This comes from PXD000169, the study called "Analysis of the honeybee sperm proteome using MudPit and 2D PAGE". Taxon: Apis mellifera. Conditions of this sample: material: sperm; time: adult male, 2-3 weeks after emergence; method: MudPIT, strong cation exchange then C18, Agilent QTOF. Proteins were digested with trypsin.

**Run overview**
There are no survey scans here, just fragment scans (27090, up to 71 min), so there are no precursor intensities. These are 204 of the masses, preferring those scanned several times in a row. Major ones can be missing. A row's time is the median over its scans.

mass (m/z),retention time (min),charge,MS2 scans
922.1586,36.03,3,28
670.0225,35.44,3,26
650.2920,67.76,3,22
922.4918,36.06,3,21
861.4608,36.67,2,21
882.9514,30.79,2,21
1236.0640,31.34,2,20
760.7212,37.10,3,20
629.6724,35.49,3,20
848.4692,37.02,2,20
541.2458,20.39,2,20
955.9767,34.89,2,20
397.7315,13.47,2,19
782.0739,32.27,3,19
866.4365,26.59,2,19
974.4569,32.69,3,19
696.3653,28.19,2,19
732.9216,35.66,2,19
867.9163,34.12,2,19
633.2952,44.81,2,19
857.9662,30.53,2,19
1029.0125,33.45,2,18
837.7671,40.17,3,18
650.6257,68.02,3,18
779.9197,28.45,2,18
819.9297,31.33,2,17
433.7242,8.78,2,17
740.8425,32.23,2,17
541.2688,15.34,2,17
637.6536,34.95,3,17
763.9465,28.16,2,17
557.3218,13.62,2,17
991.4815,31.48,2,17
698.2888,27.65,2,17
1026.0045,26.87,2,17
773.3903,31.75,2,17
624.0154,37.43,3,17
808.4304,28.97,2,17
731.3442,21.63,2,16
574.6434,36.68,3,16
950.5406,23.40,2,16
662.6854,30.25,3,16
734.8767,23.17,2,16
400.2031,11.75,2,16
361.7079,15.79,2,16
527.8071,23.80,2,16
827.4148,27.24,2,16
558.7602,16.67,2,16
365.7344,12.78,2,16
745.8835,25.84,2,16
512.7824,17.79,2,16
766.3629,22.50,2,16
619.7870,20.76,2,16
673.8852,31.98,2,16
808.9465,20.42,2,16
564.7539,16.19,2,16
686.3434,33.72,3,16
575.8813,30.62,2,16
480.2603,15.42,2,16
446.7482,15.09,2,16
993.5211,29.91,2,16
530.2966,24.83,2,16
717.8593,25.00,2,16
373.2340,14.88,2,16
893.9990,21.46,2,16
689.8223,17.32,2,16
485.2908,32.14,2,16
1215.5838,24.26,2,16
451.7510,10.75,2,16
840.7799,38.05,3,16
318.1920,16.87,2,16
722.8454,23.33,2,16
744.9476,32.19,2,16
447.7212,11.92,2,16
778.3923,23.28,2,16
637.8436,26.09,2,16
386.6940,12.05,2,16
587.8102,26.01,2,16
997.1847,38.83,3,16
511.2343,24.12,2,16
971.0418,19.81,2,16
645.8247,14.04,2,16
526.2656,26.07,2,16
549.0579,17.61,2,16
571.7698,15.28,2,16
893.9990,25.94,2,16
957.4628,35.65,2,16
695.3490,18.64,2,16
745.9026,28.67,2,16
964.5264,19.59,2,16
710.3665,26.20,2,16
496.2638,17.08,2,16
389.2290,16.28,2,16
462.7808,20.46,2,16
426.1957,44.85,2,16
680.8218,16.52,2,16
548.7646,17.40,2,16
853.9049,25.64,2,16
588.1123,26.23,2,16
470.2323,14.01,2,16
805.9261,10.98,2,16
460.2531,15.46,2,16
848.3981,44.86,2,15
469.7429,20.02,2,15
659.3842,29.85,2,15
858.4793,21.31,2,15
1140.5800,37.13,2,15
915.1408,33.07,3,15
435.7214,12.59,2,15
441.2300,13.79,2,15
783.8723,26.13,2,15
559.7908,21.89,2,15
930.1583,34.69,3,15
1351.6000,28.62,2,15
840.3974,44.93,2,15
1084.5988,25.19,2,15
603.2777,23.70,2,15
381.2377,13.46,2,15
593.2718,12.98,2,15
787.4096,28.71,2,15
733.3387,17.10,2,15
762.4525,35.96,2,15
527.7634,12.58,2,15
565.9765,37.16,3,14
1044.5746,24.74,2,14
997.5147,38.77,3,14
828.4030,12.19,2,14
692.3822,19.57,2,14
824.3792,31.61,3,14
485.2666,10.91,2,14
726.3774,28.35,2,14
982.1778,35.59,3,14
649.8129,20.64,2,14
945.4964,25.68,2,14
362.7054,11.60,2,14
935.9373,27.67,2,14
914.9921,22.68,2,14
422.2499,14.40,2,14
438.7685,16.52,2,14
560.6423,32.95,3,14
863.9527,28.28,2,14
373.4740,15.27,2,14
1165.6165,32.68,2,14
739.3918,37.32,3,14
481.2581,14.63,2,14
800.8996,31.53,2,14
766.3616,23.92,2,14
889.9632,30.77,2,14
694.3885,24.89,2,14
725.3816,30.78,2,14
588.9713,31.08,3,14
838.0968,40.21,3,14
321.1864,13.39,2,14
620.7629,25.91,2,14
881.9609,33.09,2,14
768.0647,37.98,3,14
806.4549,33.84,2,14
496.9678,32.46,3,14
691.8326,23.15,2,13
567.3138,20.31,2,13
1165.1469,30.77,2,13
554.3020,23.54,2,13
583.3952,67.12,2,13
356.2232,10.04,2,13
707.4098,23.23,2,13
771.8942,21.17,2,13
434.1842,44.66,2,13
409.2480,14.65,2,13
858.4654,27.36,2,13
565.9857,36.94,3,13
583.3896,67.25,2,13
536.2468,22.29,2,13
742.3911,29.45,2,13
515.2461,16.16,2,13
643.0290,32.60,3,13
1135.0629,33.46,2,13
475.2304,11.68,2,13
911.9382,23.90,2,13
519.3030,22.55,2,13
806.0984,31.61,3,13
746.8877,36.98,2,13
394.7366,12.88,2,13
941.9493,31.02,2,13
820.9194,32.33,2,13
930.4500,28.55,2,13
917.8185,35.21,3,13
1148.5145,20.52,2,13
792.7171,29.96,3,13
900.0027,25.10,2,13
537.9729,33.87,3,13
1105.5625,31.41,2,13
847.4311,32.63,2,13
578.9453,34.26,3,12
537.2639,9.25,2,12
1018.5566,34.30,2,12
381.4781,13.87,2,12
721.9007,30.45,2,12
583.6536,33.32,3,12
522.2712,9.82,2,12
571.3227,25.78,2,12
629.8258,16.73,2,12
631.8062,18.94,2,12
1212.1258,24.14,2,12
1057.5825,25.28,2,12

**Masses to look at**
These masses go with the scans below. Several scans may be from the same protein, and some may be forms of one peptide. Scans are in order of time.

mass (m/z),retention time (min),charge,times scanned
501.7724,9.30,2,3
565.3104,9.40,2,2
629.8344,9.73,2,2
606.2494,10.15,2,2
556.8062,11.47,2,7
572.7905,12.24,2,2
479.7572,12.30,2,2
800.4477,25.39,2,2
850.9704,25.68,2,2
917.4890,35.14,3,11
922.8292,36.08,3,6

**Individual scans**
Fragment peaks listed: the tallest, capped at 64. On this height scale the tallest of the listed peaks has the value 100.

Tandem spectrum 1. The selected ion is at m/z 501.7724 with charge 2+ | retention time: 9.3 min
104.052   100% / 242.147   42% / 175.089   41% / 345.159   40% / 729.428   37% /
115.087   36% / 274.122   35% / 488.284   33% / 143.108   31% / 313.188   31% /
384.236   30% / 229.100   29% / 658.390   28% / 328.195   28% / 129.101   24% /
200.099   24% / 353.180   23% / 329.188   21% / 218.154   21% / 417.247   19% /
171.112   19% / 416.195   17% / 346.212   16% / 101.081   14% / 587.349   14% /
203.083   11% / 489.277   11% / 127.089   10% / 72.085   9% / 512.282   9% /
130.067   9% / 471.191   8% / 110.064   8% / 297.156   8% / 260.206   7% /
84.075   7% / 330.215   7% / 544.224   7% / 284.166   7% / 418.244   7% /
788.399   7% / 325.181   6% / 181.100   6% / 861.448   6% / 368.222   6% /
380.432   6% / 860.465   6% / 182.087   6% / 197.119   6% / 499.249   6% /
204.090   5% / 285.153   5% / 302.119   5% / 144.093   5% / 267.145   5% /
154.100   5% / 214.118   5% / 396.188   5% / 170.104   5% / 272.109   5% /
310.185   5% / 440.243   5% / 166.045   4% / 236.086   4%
First choice: AAMAAVAAQAK
Conf.: 99%
Source protein: Phosphoglycerate mutase (PGAM2, A0A7M7RBA5)
Explained peaks:
ion	m/z
imm(M)	104.052
a2	115.087
y1-H2O	129.101
internal-AV	171.112
internal-AM-CO	175.089
internal-AQ	200.099
internal-AM	203.083
y2	218.154
internal-AAV	242.147
b3	274.122
internal-AAVA	313.188
y3-H2O	328.195
y3-NH3	329.188
b4	345.159
y3	346.212
b5	416.195
y4	417.247
y4 isotope	418.244
y5	488.284
y6	587.349
y7	658.390
y8	729.428
y9	860.465

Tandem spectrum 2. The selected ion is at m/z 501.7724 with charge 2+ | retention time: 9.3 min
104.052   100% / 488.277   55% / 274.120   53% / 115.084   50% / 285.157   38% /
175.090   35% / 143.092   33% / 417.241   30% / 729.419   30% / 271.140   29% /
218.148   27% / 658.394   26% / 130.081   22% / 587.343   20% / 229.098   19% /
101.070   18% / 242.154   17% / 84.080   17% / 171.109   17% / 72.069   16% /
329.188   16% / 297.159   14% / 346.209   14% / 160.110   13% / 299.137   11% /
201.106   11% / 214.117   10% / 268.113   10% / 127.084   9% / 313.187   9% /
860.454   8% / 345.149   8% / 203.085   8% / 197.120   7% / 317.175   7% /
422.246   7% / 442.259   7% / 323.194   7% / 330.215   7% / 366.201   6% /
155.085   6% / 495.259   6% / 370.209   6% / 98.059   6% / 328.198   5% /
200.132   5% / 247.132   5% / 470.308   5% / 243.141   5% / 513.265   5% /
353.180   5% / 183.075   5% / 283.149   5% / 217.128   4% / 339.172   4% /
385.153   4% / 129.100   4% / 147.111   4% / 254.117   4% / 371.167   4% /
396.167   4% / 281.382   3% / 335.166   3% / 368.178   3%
The same precursor as scan 1 and at about the same time. Recurring here: that scan's b3, y2, y3, y4, y5, y6, y8 and y9.
First choice: AAMAAVAAQAK
Conf.: 99%
Source protein: Phosphoglycerate mutase (PGAM2, A0A7M7RBA5)
Explained peaks:
ion	m/z
imm(K-NH3)	84.080
imm(Q)	101.070
imm(M)	104.052
a2	115.084
y1-H2O	129.100
y1-NH3	130.081
y1	147.111
internal-AV	171.109
internal-AM-CO	175.090
internal-AM	203.085
y2	218.148
internal-AAQ	271.140
b3	274.120
internal-AAVA	313.187
y3-H2O	328.198
b4	345.149
y3	346.209
internal-VAAQ	370.209
y4	417.241
y5	488.277
y6	587.343
y8	729.419
y9	860.454

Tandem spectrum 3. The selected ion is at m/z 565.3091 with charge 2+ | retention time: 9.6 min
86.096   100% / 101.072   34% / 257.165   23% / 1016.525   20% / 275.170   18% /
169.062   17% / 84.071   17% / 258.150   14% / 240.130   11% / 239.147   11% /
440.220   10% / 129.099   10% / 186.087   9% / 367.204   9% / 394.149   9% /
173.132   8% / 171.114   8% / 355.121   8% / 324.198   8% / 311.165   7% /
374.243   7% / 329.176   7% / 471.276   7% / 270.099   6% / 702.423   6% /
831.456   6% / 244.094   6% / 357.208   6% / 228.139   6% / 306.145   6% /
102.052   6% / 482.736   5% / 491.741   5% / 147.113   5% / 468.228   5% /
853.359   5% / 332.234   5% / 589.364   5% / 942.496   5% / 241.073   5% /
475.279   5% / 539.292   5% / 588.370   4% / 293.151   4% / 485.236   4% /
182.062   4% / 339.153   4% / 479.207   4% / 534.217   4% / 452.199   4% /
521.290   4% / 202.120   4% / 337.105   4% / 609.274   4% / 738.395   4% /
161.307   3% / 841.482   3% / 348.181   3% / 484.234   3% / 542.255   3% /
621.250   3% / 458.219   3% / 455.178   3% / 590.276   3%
First choice: IGQENITVQK
Conf.: 90%
Source protein: Phosphoglycerate mutase (PGAM2, A0A7M7RBA5)
Explained peaks:
ion	m/z
imm(L/I)	86.096
imm(Q)	101.072
imm(E)	102.052
y1-H2O	129.099
y1	147.113
b2	171.114
y2-H2O	257.165
y2-NH3	258.150
y2	275.170
internal-NIT-H2O	311.165
internal-NIT	329.176
y3-NH3	357.208
y3	374.243
internal-ENIT	458.219
y4	475.279
internal-QENI	485.236
b5	542.255
y5	588.370
y6	702.423
b7-H2O	738.395
y7	831.456
y8-NH3	942.496
y9	1016.525

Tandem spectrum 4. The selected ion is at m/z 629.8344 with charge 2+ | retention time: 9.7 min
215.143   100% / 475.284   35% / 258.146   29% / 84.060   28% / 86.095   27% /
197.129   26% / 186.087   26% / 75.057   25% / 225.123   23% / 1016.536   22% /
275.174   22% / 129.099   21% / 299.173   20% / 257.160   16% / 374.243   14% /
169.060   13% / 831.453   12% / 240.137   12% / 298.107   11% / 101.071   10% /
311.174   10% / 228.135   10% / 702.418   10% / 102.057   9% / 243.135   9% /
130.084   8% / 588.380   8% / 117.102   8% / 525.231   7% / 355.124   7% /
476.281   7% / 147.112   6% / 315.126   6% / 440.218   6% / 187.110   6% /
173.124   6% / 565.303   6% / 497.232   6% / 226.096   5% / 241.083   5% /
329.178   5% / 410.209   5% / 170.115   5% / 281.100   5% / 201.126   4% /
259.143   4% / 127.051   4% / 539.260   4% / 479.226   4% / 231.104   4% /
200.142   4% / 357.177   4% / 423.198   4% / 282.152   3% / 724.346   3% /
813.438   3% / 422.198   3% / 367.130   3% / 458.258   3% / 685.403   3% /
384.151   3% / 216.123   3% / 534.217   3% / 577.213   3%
Against scan 3, the neutral mass is about 129.05 Da heavier. Shared peaks include scan 3's y1, y2, y3, y4, y5, y6, y7 and y9.
First choice: EIGQENITVQK
Conf.: 99%
Source protein: Phosphoglycerate mutase (PGAM2, A0A7M7RBA5)
Explained peaks:
ion	m/z
imm(L/I)	86.095
imm(Q)	101.071
a1	102.057
y1-NH3	130.084
y1	147.112
internal-GQ	186.087
internal-NI-CO	200.142
internal-TV	201.126
a2	215.143
b2-H2O	225.123
internal-NI	228.135
b2	243.135
y2-H2O	257.160
y2-NH3	258.146
y2	275.174
b3-H2O	282.152
internal-IGQ	299.173
internal-NIT-H2O	311.174
internal-GQE	315.126
internal-NIT	329.178
internal-ENI	357.177
y3	374.243
b4-H2O	410.209
y4-NH3	458.258
y4	475.284
y4 isotope	476.281
b5-H2O	539.260
y10++	565.303
y5	588.380
y6-NH3	685.403
y6	702.418
y7-H2O	813.438
y7	831.453
y9	1016.536

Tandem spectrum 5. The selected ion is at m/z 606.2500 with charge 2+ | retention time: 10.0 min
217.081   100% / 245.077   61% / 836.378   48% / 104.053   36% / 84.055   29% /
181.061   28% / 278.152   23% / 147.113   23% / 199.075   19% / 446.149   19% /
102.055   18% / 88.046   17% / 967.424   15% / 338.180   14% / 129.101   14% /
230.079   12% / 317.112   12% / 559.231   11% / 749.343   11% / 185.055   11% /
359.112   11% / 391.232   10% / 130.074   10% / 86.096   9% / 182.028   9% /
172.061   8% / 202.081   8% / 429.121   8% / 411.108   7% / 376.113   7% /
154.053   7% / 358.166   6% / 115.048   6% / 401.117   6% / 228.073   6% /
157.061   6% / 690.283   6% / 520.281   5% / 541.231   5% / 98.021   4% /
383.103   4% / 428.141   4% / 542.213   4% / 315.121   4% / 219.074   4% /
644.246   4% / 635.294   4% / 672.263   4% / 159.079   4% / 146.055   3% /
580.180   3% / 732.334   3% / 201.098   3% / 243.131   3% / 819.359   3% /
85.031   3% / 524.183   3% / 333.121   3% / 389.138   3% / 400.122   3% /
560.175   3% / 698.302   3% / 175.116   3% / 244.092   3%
First choice: DEMSNDEIMK
Conf.: 99%
Source protein: Phosphoglycerate mutase (PGAM2, A0A7M7RBA5)
Explained peaks:
ion	m/z
imm(L/I)	86.096
imm(E)	102.055
imm(M)	104.053
y1-H2O	129.101
y1	147.113
internal-SN	202.081
a2	217.081
internal-MS	219.074
internal-ND	230.079
internal-EI	243.131
b2	245.077
y2	278.152
internal-SND	317.112
internal-MSN	333.121
internal-NDE	359.112
b3	376.113
y3	391.232
internal-SNDE	446.149
y4	520.281
b5-NH3	560.175
y5	635.294
y6-NH3	732.334
y6	749.343
y7-NH3	819.359
y7	836.378
y8	967.424

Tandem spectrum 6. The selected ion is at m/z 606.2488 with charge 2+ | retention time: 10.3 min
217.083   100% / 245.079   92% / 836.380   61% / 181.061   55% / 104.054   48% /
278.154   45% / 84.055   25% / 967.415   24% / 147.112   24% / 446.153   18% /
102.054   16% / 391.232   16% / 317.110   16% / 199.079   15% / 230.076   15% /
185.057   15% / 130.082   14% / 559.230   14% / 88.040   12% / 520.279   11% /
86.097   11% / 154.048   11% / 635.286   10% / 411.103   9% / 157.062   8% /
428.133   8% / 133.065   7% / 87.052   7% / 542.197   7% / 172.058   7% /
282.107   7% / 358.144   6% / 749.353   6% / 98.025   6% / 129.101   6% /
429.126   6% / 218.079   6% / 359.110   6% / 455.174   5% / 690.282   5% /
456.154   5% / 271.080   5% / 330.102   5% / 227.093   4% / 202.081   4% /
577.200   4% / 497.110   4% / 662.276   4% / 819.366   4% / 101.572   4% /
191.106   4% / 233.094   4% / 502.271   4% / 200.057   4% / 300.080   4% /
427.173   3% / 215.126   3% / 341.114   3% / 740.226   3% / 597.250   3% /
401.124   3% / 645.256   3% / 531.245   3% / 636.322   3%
The same precursor as scan 5 and at about the same time. The peaks in common include that scan's y1, y2, y3, y4, y5, y6, y7 and y8.
First choice: DEMSNDEIMK
Conf.: 99%
Source protein: Phosphoglycerate mutase (PGAM2, A0A7M7RBA5)
Explained peaks:
ion	m/z
imm(L/I)	86.097
imm(N)	87.052
a1	88.040
imm(E)	102.054
imm(M)	104.054
y1-H2O	129.101
y1-NH3	130.082
y1	147.112
internal-SN	202.081
a2	217.083
internal-ND	230.076
b2	245.079
y2	278.154
internal-SND	317.110
y3	391.232
internal-SNDE	446.153
y4-H2O	502.271
y4	520.279
b5	577.200
precursor-H2O++	597.250
y5	635.286
y6	749.353
y7-NH3	819.366
y7	836.380
y8	967.415

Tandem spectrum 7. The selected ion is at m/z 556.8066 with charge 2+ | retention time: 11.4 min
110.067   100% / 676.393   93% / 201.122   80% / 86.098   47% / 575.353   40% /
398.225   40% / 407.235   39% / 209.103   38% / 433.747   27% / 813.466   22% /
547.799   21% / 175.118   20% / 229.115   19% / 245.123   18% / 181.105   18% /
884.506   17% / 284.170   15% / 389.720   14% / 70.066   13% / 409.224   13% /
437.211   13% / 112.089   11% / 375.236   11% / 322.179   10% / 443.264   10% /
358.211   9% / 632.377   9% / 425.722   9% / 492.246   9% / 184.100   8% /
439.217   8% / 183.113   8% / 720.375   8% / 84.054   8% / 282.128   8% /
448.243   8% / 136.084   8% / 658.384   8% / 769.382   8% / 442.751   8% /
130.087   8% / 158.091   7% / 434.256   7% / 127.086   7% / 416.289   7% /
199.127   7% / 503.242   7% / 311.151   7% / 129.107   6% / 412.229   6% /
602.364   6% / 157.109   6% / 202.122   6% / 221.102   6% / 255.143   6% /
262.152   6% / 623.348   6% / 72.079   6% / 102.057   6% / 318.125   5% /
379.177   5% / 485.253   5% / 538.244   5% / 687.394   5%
First choice: DIAHTSLLSR
Conf.: 99%
Source protein: Phosphoglycerate mutase (PGAM2, A0A7M7RBA5)
Explained peaks:
ion	m/z
imm(L/I)	86.098
imm(R-NH3)	112.089
y1-H2O	157.109
y1-NH3	158.091
y1	175.118
internal-AH-CO	181.105
a2	201.122
a2 isotope	202.122
internal-AH	209.103
b2	229.115
y2-NH3	245.123
y2	262.152
y3-NH3	358.211
y3	375.236
y7-H2O++	398.225
y7++	407.235
a4	409.224
y8-H2O++	433.747
y8-H2O++ isotope	434.256
b4	437.211
y8++	442.751
b5	538.244
precursor-H2O++	547.799
y5	575.353
y6-H2O	658.384
y6	676.393
b7-H2O	720.375
y7	813.466
y8	884.506

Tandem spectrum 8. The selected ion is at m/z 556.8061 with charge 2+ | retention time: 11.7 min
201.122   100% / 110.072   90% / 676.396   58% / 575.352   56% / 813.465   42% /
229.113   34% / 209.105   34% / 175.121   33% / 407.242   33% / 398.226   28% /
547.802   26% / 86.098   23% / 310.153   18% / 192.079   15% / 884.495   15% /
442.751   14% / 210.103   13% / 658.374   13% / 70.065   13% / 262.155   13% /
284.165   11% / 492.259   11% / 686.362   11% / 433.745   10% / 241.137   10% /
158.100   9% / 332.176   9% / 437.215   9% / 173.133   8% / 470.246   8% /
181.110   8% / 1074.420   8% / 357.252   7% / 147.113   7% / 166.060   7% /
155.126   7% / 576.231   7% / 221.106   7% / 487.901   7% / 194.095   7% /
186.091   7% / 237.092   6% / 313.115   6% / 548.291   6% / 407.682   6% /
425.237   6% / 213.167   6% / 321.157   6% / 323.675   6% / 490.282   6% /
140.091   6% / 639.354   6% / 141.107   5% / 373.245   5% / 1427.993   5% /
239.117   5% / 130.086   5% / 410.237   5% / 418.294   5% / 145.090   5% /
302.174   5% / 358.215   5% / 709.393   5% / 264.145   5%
The same precursor as scan 7 and at about the same time. Recurring here: scan 7's y1, y2, y5, y6, y7, y7++, y8 and y8++.
First choice: DIAHTSLLSR
Conf.: 99%
Source protein: Phosphoglycerate mutase (PGAM2, A0A7M7RBA5)
Explained peaks:
ion	m/z
imm(L/I)	86.098
imm(H)	110.072
y1	175.121
internal-AH-CO	181.110
a2	201.122
internal-AH	209.105
internal-HT-H2O	221.106
b2	229.113
internal-HT	239.117
y2	262.155
internal-TSL-H2O	284.165
internal-TSL	302.174
internal-AHT	310.153
y3-NH3	358.215
y7-H2O++	398.226
y7++	407.242
y8-H2O++	433.745
b4	437.215
y8++	442.751
y9-H2O++	490.282
precursor-H2O++	547.802
precursor-NH3++	548.291
y5	575.352
y6-H2O	658.374
y6	676.396
y7	813.465
y8	884.495

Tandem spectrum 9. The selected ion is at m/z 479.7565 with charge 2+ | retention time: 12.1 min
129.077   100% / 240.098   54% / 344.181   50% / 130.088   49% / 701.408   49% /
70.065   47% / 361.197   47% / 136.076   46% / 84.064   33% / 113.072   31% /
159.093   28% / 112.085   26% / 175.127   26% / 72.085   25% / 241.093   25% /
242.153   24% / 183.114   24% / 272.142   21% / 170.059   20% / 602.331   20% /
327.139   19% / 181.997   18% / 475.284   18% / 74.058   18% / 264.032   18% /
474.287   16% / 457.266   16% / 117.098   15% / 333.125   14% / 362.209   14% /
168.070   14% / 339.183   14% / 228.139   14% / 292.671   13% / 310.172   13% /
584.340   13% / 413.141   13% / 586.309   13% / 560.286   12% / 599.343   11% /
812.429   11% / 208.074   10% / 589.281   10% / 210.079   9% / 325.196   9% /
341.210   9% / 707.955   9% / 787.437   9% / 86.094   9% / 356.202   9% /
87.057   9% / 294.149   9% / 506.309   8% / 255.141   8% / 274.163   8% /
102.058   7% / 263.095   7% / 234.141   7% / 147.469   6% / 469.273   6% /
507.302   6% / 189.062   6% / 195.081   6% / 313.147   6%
First choice: EQVQIWR
Conf.: 99%
Source protein: Phosphoglycerate mutase (PGAM2, A0A7M7RBA5)
Explained peaks:
ion	m/z
imm(L/I)	86.094
a1	102.058
imm(R-NH3)	112.085
imm(W)	159.093
b2-H2O	240.098
y2-NH3	344.181
y2	361.197
y3-NH3	457.266
internal-QVQI	469.273
y3	474.287
y4	602.331
y5	701.408
y6-NH3	812.429

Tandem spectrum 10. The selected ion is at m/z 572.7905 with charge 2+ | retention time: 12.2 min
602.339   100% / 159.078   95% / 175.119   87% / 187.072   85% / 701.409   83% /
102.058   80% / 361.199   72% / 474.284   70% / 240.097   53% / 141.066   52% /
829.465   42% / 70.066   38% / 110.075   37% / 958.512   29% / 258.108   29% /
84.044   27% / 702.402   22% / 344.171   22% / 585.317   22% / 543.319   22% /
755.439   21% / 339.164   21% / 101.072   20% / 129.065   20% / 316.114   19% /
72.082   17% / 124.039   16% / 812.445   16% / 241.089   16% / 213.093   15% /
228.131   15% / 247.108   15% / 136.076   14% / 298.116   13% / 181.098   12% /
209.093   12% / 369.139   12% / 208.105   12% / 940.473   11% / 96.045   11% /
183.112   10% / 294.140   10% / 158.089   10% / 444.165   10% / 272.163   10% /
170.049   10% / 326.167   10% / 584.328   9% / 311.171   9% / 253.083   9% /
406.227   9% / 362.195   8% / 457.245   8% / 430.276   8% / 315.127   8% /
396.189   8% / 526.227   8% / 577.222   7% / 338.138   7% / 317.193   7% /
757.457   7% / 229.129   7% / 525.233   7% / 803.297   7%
Compared with scan 9, this peptide measures about 186.07 Da heavier. Recurring here: that scan's y2, y3, y4 and y5.
First choice: GEEQVQIWR
Conf.: 99%
Source protein: Phosphoglycerate mutase (PGAM2, A0A7M7RBA5)
Explained peaks:
ion	m/z
imm(V)	72.082
imm(E-H2O)	84.044
imm(Q)	101.072
imm(E)	102.058
y1-NH3	158.089
a2	159.078
y1	175.119
b2	187.072
internal-QV	228.131
internal-EQ-H2O	240.097
internal-EQ	258.108
b3	316.114
y2-NH3	344.171
y2	361.199
b4	444.165
y3	474.284
b5-H2O	525.233
y4-H2O	584.328
y4-NH3	585.317
y4	602.339
y5	701.409
y5 isotope	702.402
y6-NH3	812.445
y6	829.465
y7	958.512

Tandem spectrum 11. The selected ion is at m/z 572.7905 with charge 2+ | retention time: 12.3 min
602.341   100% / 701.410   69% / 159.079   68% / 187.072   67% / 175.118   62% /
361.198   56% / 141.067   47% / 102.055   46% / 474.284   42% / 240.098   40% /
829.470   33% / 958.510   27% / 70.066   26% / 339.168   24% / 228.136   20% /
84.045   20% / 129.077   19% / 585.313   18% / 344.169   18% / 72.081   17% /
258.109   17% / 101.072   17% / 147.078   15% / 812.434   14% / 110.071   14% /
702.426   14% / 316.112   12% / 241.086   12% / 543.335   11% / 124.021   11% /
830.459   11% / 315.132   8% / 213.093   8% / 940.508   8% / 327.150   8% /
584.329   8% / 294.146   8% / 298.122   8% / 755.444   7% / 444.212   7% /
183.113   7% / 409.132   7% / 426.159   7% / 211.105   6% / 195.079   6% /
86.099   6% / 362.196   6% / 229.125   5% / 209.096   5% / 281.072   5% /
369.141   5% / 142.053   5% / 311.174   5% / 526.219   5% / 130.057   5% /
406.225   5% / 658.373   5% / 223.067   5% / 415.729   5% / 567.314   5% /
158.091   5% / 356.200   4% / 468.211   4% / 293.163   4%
The same precursor as scan 10 and at about the same time. Recurring here: that scan's b3, y1, y2, y3, y4, y5, y6 and y7.
First choice: GEEQVQIWR
Conf.: 99%
Source protein: Phosphoglycerate mutase (PGAM2, A0A7M7RBA5)
Explained peaks:
ion	m/z
imm(V)	72.081
imm(E-H2O)	84.045
imm(Q)	101.072
imm(E)	102.055
y1-NH3	158.091
a2	159.079
y1	175.118
b2	187.072
internal-QV	228.136
internal-EQ-H2O	240.098
internal-EQ	258.109
y4-NH3++	293.163
b3	316.112
y2-NH3	344.169
y2	361.198
y2 isotope	362.196
b4-H2O	426.159
y3	474.284
b5-NH3	526.219
y4-H2O	584.329
y4-NH3	585.313
y4	602.341
y5	701.410
y6-NH3	812.434
y6	829.470
y6 isotope	830.459
y7-H2O	940.508
y7	958.510

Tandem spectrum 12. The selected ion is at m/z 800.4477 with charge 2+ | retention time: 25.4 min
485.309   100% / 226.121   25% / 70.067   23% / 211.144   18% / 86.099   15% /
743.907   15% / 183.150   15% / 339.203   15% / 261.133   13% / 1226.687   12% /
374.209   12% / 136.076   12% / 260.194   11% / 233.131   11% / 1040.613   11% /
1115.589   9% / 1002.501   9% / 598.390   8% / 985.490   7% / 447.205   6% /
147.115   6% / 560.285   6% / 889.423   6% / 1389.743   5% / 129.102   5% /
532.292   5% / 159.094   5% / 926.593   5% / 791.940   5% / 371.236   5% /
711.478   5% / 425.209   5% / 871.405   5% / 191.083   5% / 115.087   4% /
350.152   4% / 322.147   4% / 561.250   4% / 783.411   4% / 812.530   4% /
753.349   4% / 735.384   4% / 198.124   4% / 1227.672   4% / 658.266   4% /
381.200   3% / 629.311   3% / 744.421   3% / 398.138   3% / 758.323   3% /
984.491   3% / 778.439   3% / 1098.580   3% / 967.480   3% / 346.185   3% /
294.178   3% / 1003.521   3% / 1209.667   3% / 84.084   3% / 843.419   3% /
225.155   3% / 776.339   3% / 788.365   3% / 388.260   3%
First choice: LPYWNNTIIPQLK
Conf.: 99%
Source protein: Phosphoglycerate mutase (PGAM2, A0A7M7RBA5)
Explained peaks:
ion	m/z
imm(P)	70.067
imm(K-NH3)	84.084
imm(L/I)	86.099
y1-H2O	129.102
imm(Y)	136.076
y1	147.115
imm(W)	159.094
a2	183.150
internal-PQ-CO	198.124
b2	211.144
internal-PQ	226.121
y2	260.194
internal-IPQ	339.203
internal-YW	350.152
y3-NH3	371.236
b3	374.209
y3	388.260
internal-PYW	447.205
y4	485.309
a4	532.292
b4	560.285
internal-PYWN	561.250
y5	598.390
y6	711.478
y12-NH3++	735.384
y12++	743.907
y12++ isotope	744.421
internal-PYWNNT	776.339
b6	788.365
precursor-NH3++	791.940
y7	812.530
b7-H2O	871.405
b7	889.423
b8-H2O	984.491
b8-NH3	985.490
b8	1002.501
y9	1040.613
b9-NH3	1098.580
b9	1115.589
y10-NH3	1209.667
y10	1226.687
y10 isotope	1227.672
y11	1389.743

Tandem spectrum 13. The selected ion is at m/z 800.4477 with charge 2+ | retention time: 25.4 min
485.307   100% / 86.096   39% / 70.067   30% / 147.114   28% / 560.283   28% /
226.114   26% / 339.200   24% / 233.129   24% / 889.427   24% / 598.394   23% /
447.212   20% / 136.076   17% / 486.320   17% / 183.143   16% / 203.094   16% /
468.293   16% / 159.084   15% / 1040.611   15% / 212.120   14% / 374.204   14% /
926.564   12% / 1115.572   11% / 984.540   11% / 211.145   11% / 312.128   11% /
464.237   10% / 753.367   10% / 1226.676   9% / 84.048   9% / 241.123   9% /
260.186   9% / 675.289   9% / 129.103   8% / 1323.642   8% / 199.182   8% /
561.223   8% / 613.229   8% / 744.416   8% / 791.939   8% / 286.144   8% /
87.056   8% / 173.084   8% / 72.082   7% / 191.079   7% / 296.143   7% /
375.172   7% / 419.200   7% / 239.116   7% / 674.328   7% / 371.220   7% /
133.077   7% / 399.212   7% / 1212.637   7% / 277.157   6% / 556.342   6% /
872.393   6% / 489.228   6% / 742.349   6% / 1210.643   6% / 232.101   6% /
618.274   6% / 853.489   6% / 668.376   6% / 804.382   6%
Same precursor as scan 12 and at about the same time. The peaks in common include scan 12's b4, b7, b9, y1, y4, y5, y9 and y10.
First choice: LPYWNNTIIPQLK
Conf.: 99%
Source protein: Phosphoglycerate mutase (PGAM2, A0A7M7RBA5)
Explained peaks:
ion	m/z
imm(P)	70.067
imm(L/I)	86.096
imm(N)	87.056
y1-H2O	129.103
imm(Y)	136.076
y1	147.114
a2	183.143
b2	211.145
internal-PQ	226.114
internal-IPQ	339.200
y3-NH3	371.220
b3	374.204
y4-NH3	468.293
y4	485.307
b4	560.283
y5	598.394
b5	674.328
internal-PYWNN	675.289
precursor-NH3++	791.939
b7-NH3	872.393
b7	889.427
y8	926.564
y9	1040.611
b9	1115.572
b10	1212.637
y10	1226.676
b11-NH3	1323.642

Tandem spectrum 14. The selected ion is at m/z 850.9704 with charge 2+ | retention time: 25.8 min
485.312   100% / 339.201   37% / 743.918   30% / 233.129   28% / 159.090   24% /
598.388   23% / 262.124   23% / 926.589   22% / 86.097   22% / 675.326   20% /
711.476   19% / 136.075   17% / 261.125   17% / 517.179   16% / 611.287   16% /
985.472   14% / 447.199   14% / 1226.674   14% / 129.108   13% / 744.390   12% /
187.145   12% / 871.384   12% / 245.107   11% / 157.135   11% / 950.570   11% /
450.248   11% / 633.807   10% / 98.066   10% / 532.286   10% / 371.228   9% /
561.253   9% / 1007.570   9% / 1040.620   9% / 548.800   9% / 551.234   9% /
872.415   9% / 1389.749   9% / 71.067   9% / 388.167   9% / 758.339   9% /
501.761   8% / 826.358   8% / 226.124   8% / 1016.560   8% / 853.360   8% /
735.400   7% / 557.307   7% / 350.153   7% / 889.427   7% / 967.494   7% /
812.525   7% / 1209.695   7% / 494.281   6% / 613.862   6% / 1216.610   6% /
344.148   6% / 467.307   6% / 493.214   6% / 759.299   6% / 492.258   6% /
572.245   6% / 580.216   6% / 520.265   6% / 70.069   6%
Compared with scan 12, this peptide measures about 101.05 Da heavier. Recurring here: that scan's y4, y5, y6, y7, y9, y10, y11 and y12++. Shifted by that mass: that scan's b6 to 889.427 (b7 here), b9 to 1216.610 (b10 here).
First choice: TLPYWNNTIIPQLK
Conf.: 99%
Source protein: Phosphoglycerate mutase (PGAM2, A0A7M7RBA5)
Explained peaks:
ion	m/z
imm(L/I)	86.097
imm(Y)	136.075
imm(W)	159.090
a2	187.145
internal-PQ	226.124
internal-PY-CO	233.129
internal-PY	261.125
internal-IPQ	339.201
internal-YW	350.153
y3-NH3	371.228
internal-PYW	447.199
y4	485.312
internal-PYWN	561.253
y5	598.388
y10++	613.862
y6	711.476
y12-NH3++	735.400
y12++	743.918
b6-NH3	758.339
y7	812.525
b7-H2O	871.384
b7-NH3	872.415
b7	889.427
y8	926.589
y9	1040.620
y10-NH3	1209.695
b10	1216.610
y10	1226.674
y11	1389.749

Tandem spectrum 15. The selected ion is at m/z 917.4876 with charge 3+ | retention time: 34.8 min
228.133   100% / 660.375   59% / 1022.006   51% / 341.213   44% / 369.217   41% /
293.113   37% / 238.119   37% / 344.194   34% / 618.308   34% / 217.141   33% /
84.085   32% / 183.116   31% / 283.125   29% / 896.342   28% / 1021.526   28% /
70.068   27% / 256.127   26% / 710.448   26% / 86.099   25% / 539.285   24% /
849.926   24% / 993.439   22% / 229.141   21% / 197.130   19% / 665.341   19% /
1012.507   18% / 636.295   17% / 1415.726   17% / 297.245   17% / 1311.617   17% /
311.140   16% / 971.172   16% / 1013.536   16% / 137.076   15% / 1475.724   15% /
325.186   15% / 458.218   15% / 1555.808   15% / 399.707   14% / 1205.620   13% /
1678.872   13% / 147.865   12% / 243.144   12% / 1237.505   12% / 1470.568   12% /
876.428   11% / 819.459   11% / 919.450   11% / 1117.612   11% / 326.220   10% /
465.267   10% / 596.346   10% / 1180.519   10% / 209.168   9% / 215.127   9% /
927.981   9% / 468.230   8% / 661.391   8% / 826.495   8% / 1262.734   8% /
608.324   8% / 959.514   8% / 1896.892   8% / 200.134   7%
First choice: LNLPTGIPFVYELDENFKPVVSMK
Conf.: 90%
Source protein: Phosphoglycerate mutase (PGAM2, A0A7M7RBA5)
Explained peaks:
ion	m/z
imm(L/I)	86.099
a2	200.134
b2	228.133
b2 isotope	229.141
internal-PTG-H2O	238.119
internal-PTG	256.127
internal-NLP	325.186
b3	341.213
internal-PFV	344.194
internal-LPTG	369.217
b6	596.346
internal-PFVYE	636.295
y6	660.375
y14++	849.926
y17-H2O++	1012.507
y17++	1021.526
y21++	1205.620
b14-NH3	1555.808

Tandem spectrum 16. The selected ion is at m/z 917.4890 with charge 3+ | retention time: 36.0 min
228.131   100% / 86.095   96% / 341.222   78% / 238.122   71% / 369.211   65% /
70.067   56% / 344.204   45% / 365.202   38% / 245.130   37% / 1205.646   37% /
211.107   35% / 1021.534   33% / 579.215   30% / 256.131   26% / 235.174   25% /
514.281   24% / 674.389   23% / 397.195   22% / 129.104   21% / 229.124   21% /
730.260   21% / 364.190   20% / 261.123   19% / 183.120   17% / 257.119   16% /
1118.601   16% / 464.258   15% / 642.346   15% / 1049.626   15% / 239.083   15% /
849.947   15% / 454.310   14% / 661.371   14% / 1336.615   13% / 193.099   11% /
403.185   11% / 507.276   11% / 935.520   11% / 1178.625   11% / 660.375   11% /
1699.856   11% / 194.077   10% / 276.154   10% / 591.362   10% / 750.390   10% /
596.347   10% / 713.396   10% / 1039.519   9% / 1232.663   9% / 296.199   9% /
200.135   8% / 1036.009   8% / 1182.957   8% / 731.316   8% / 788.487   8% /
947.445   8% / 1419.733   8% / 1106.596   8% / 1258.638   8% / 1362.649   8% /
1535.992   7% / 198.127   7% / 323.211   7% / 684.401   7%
Same precursor as scan 15. Recurring here: scan 15's b2, b3, b6, y6, y17++ and y21++.
First choice: LNLPTGIPFVYELDENFKPVVSMK
Conf.: 90%
Source protein: Phosphoglycerate mutase (PGAM2, A0A7M7RBA5)
Explained peaks:
ion	m/z
imm(P)	70.067
imm(L/I)	86.095
y1-H2O	129.104
a2	200.135
b2-NH3	211.107
b2	228.131
internal-LD	229.124
internal-PTG-H2O	238.122
internal-PF	245.130
internal-PTG	256.131
y2-NH3	261.123
internal-PVV	296.199
b3-H2O	323.211
b3	341.222
internal-PFV	344.204
y3	365.202
y4	464.258
internal-PVVSM	514.281
b6	596.347
y6-H2O	642.346
y6	660.375
y7	788.487
y14++	849.947
y8	935.520
y17++	1021.534
y9	1049.626
y19++	1106.596
y10	1178.625
y21++	1205.646

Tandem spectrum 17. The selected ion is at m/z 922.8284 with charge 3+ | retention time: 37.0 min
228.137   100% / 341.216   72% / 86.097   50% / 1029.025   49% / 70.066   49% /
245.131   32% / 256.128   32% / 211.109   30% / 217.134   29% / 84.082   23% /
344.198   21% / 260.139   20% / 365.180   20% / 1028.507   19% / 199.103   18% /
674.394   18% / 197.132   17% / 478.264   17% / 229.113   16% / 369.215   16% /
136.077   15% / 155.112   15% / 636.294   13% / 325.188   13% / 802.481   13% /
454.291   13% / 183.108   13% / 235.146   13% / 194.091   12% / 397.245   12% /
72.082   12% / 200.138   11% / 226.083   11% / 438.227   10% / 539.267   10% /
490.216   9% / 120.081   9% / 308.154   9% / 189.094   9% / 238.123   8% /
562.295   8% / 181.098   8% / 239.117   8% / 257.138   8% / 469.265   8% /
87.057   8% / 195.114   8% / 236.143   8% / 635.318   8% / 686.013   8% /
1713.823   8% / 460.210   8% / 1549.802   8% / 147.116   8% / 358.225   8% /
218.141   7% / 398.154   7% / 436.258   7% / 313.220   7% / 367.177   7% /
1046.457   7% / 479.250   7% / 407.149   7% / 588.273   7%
First choice: LNLPTGIPFVYELDENFKPVVSM(+15.99)K
Conf.: 25%
Other possibilities: LNLP(+15.99)TGIPFVYELDENFKPVVSMK (prob. 15%); LNLPTGIPFVYELDENFKP(+15.99)VVSMK (prob. 10%); LNLPTGIP(+15.99)FVYELDENFKPVVSMK (prob. 10%)
Source protein: Phosphoglycerate mutase (PGAM2, A0A7M7RBA5), if the peptide is right
Explained peaks (top candidate):
ion	m/z
imm(P)	70.066
imm(V)	72.082
imm(K-NH3)	84.082
imm(L/I)	86.097
imm(N)	87.057
imm(F)	120.081
imm(Y)	136.077
y1	147.116
a2	200.138
b2-NH3	211.109
b2	228.137
internal-PTG-H2O	238.123
internal-PTG	256.128
a3	313.220
internal-NLP	325.188
b3	341.216
internal-PFV	344.198
internal-LPTG	369.215
y5-NH3	562.295
internal-PFVYE	636.294

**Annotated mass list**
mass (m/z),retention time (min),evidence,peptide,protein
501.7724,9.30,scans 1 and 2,AAMAAVAAQAK,PGAM2
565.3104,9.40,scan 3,IGQENITVQK,PGAM2
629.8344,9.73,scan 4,EIGQENITVQK,PGAM2
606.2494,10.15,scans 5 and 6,DEMSNDEIMK,PGAM2
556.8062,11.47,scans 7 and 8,DIAHTSLLSR,PGAM2
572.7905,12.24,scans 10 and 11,GEEQVQIWR,PGAM2
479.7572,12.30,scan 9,EQVQIWR,PGAM2
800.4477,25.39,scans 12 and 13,LPYWNNTIIPQLK,PGAM2
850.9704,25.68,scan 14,TLPYWNNTIIPQLK,PGAM2
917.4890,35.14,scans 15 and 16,LNLPTGIPFVYELDENFKPVVSMK,PGAM2
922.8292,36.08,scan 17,LNLPTGIPFVYELDENFKPVVSM(+15.99)K (only a guess),"PGAM2, if the peptide is right"

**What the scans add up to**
- Scans 1, 2, 3, 4, 5, 6, 7, 8, 9, 10, 11, 12, 13, 14, 15 and 16: 10 peptides of Phosphoglycerate mutase (PGAM2, A0A7M7RBA5). These scans cover residues 53-62, 73-83, 108-116, 164-177, 199-232 and 242-252 of its 254 residues. Scan 17 may belong here too.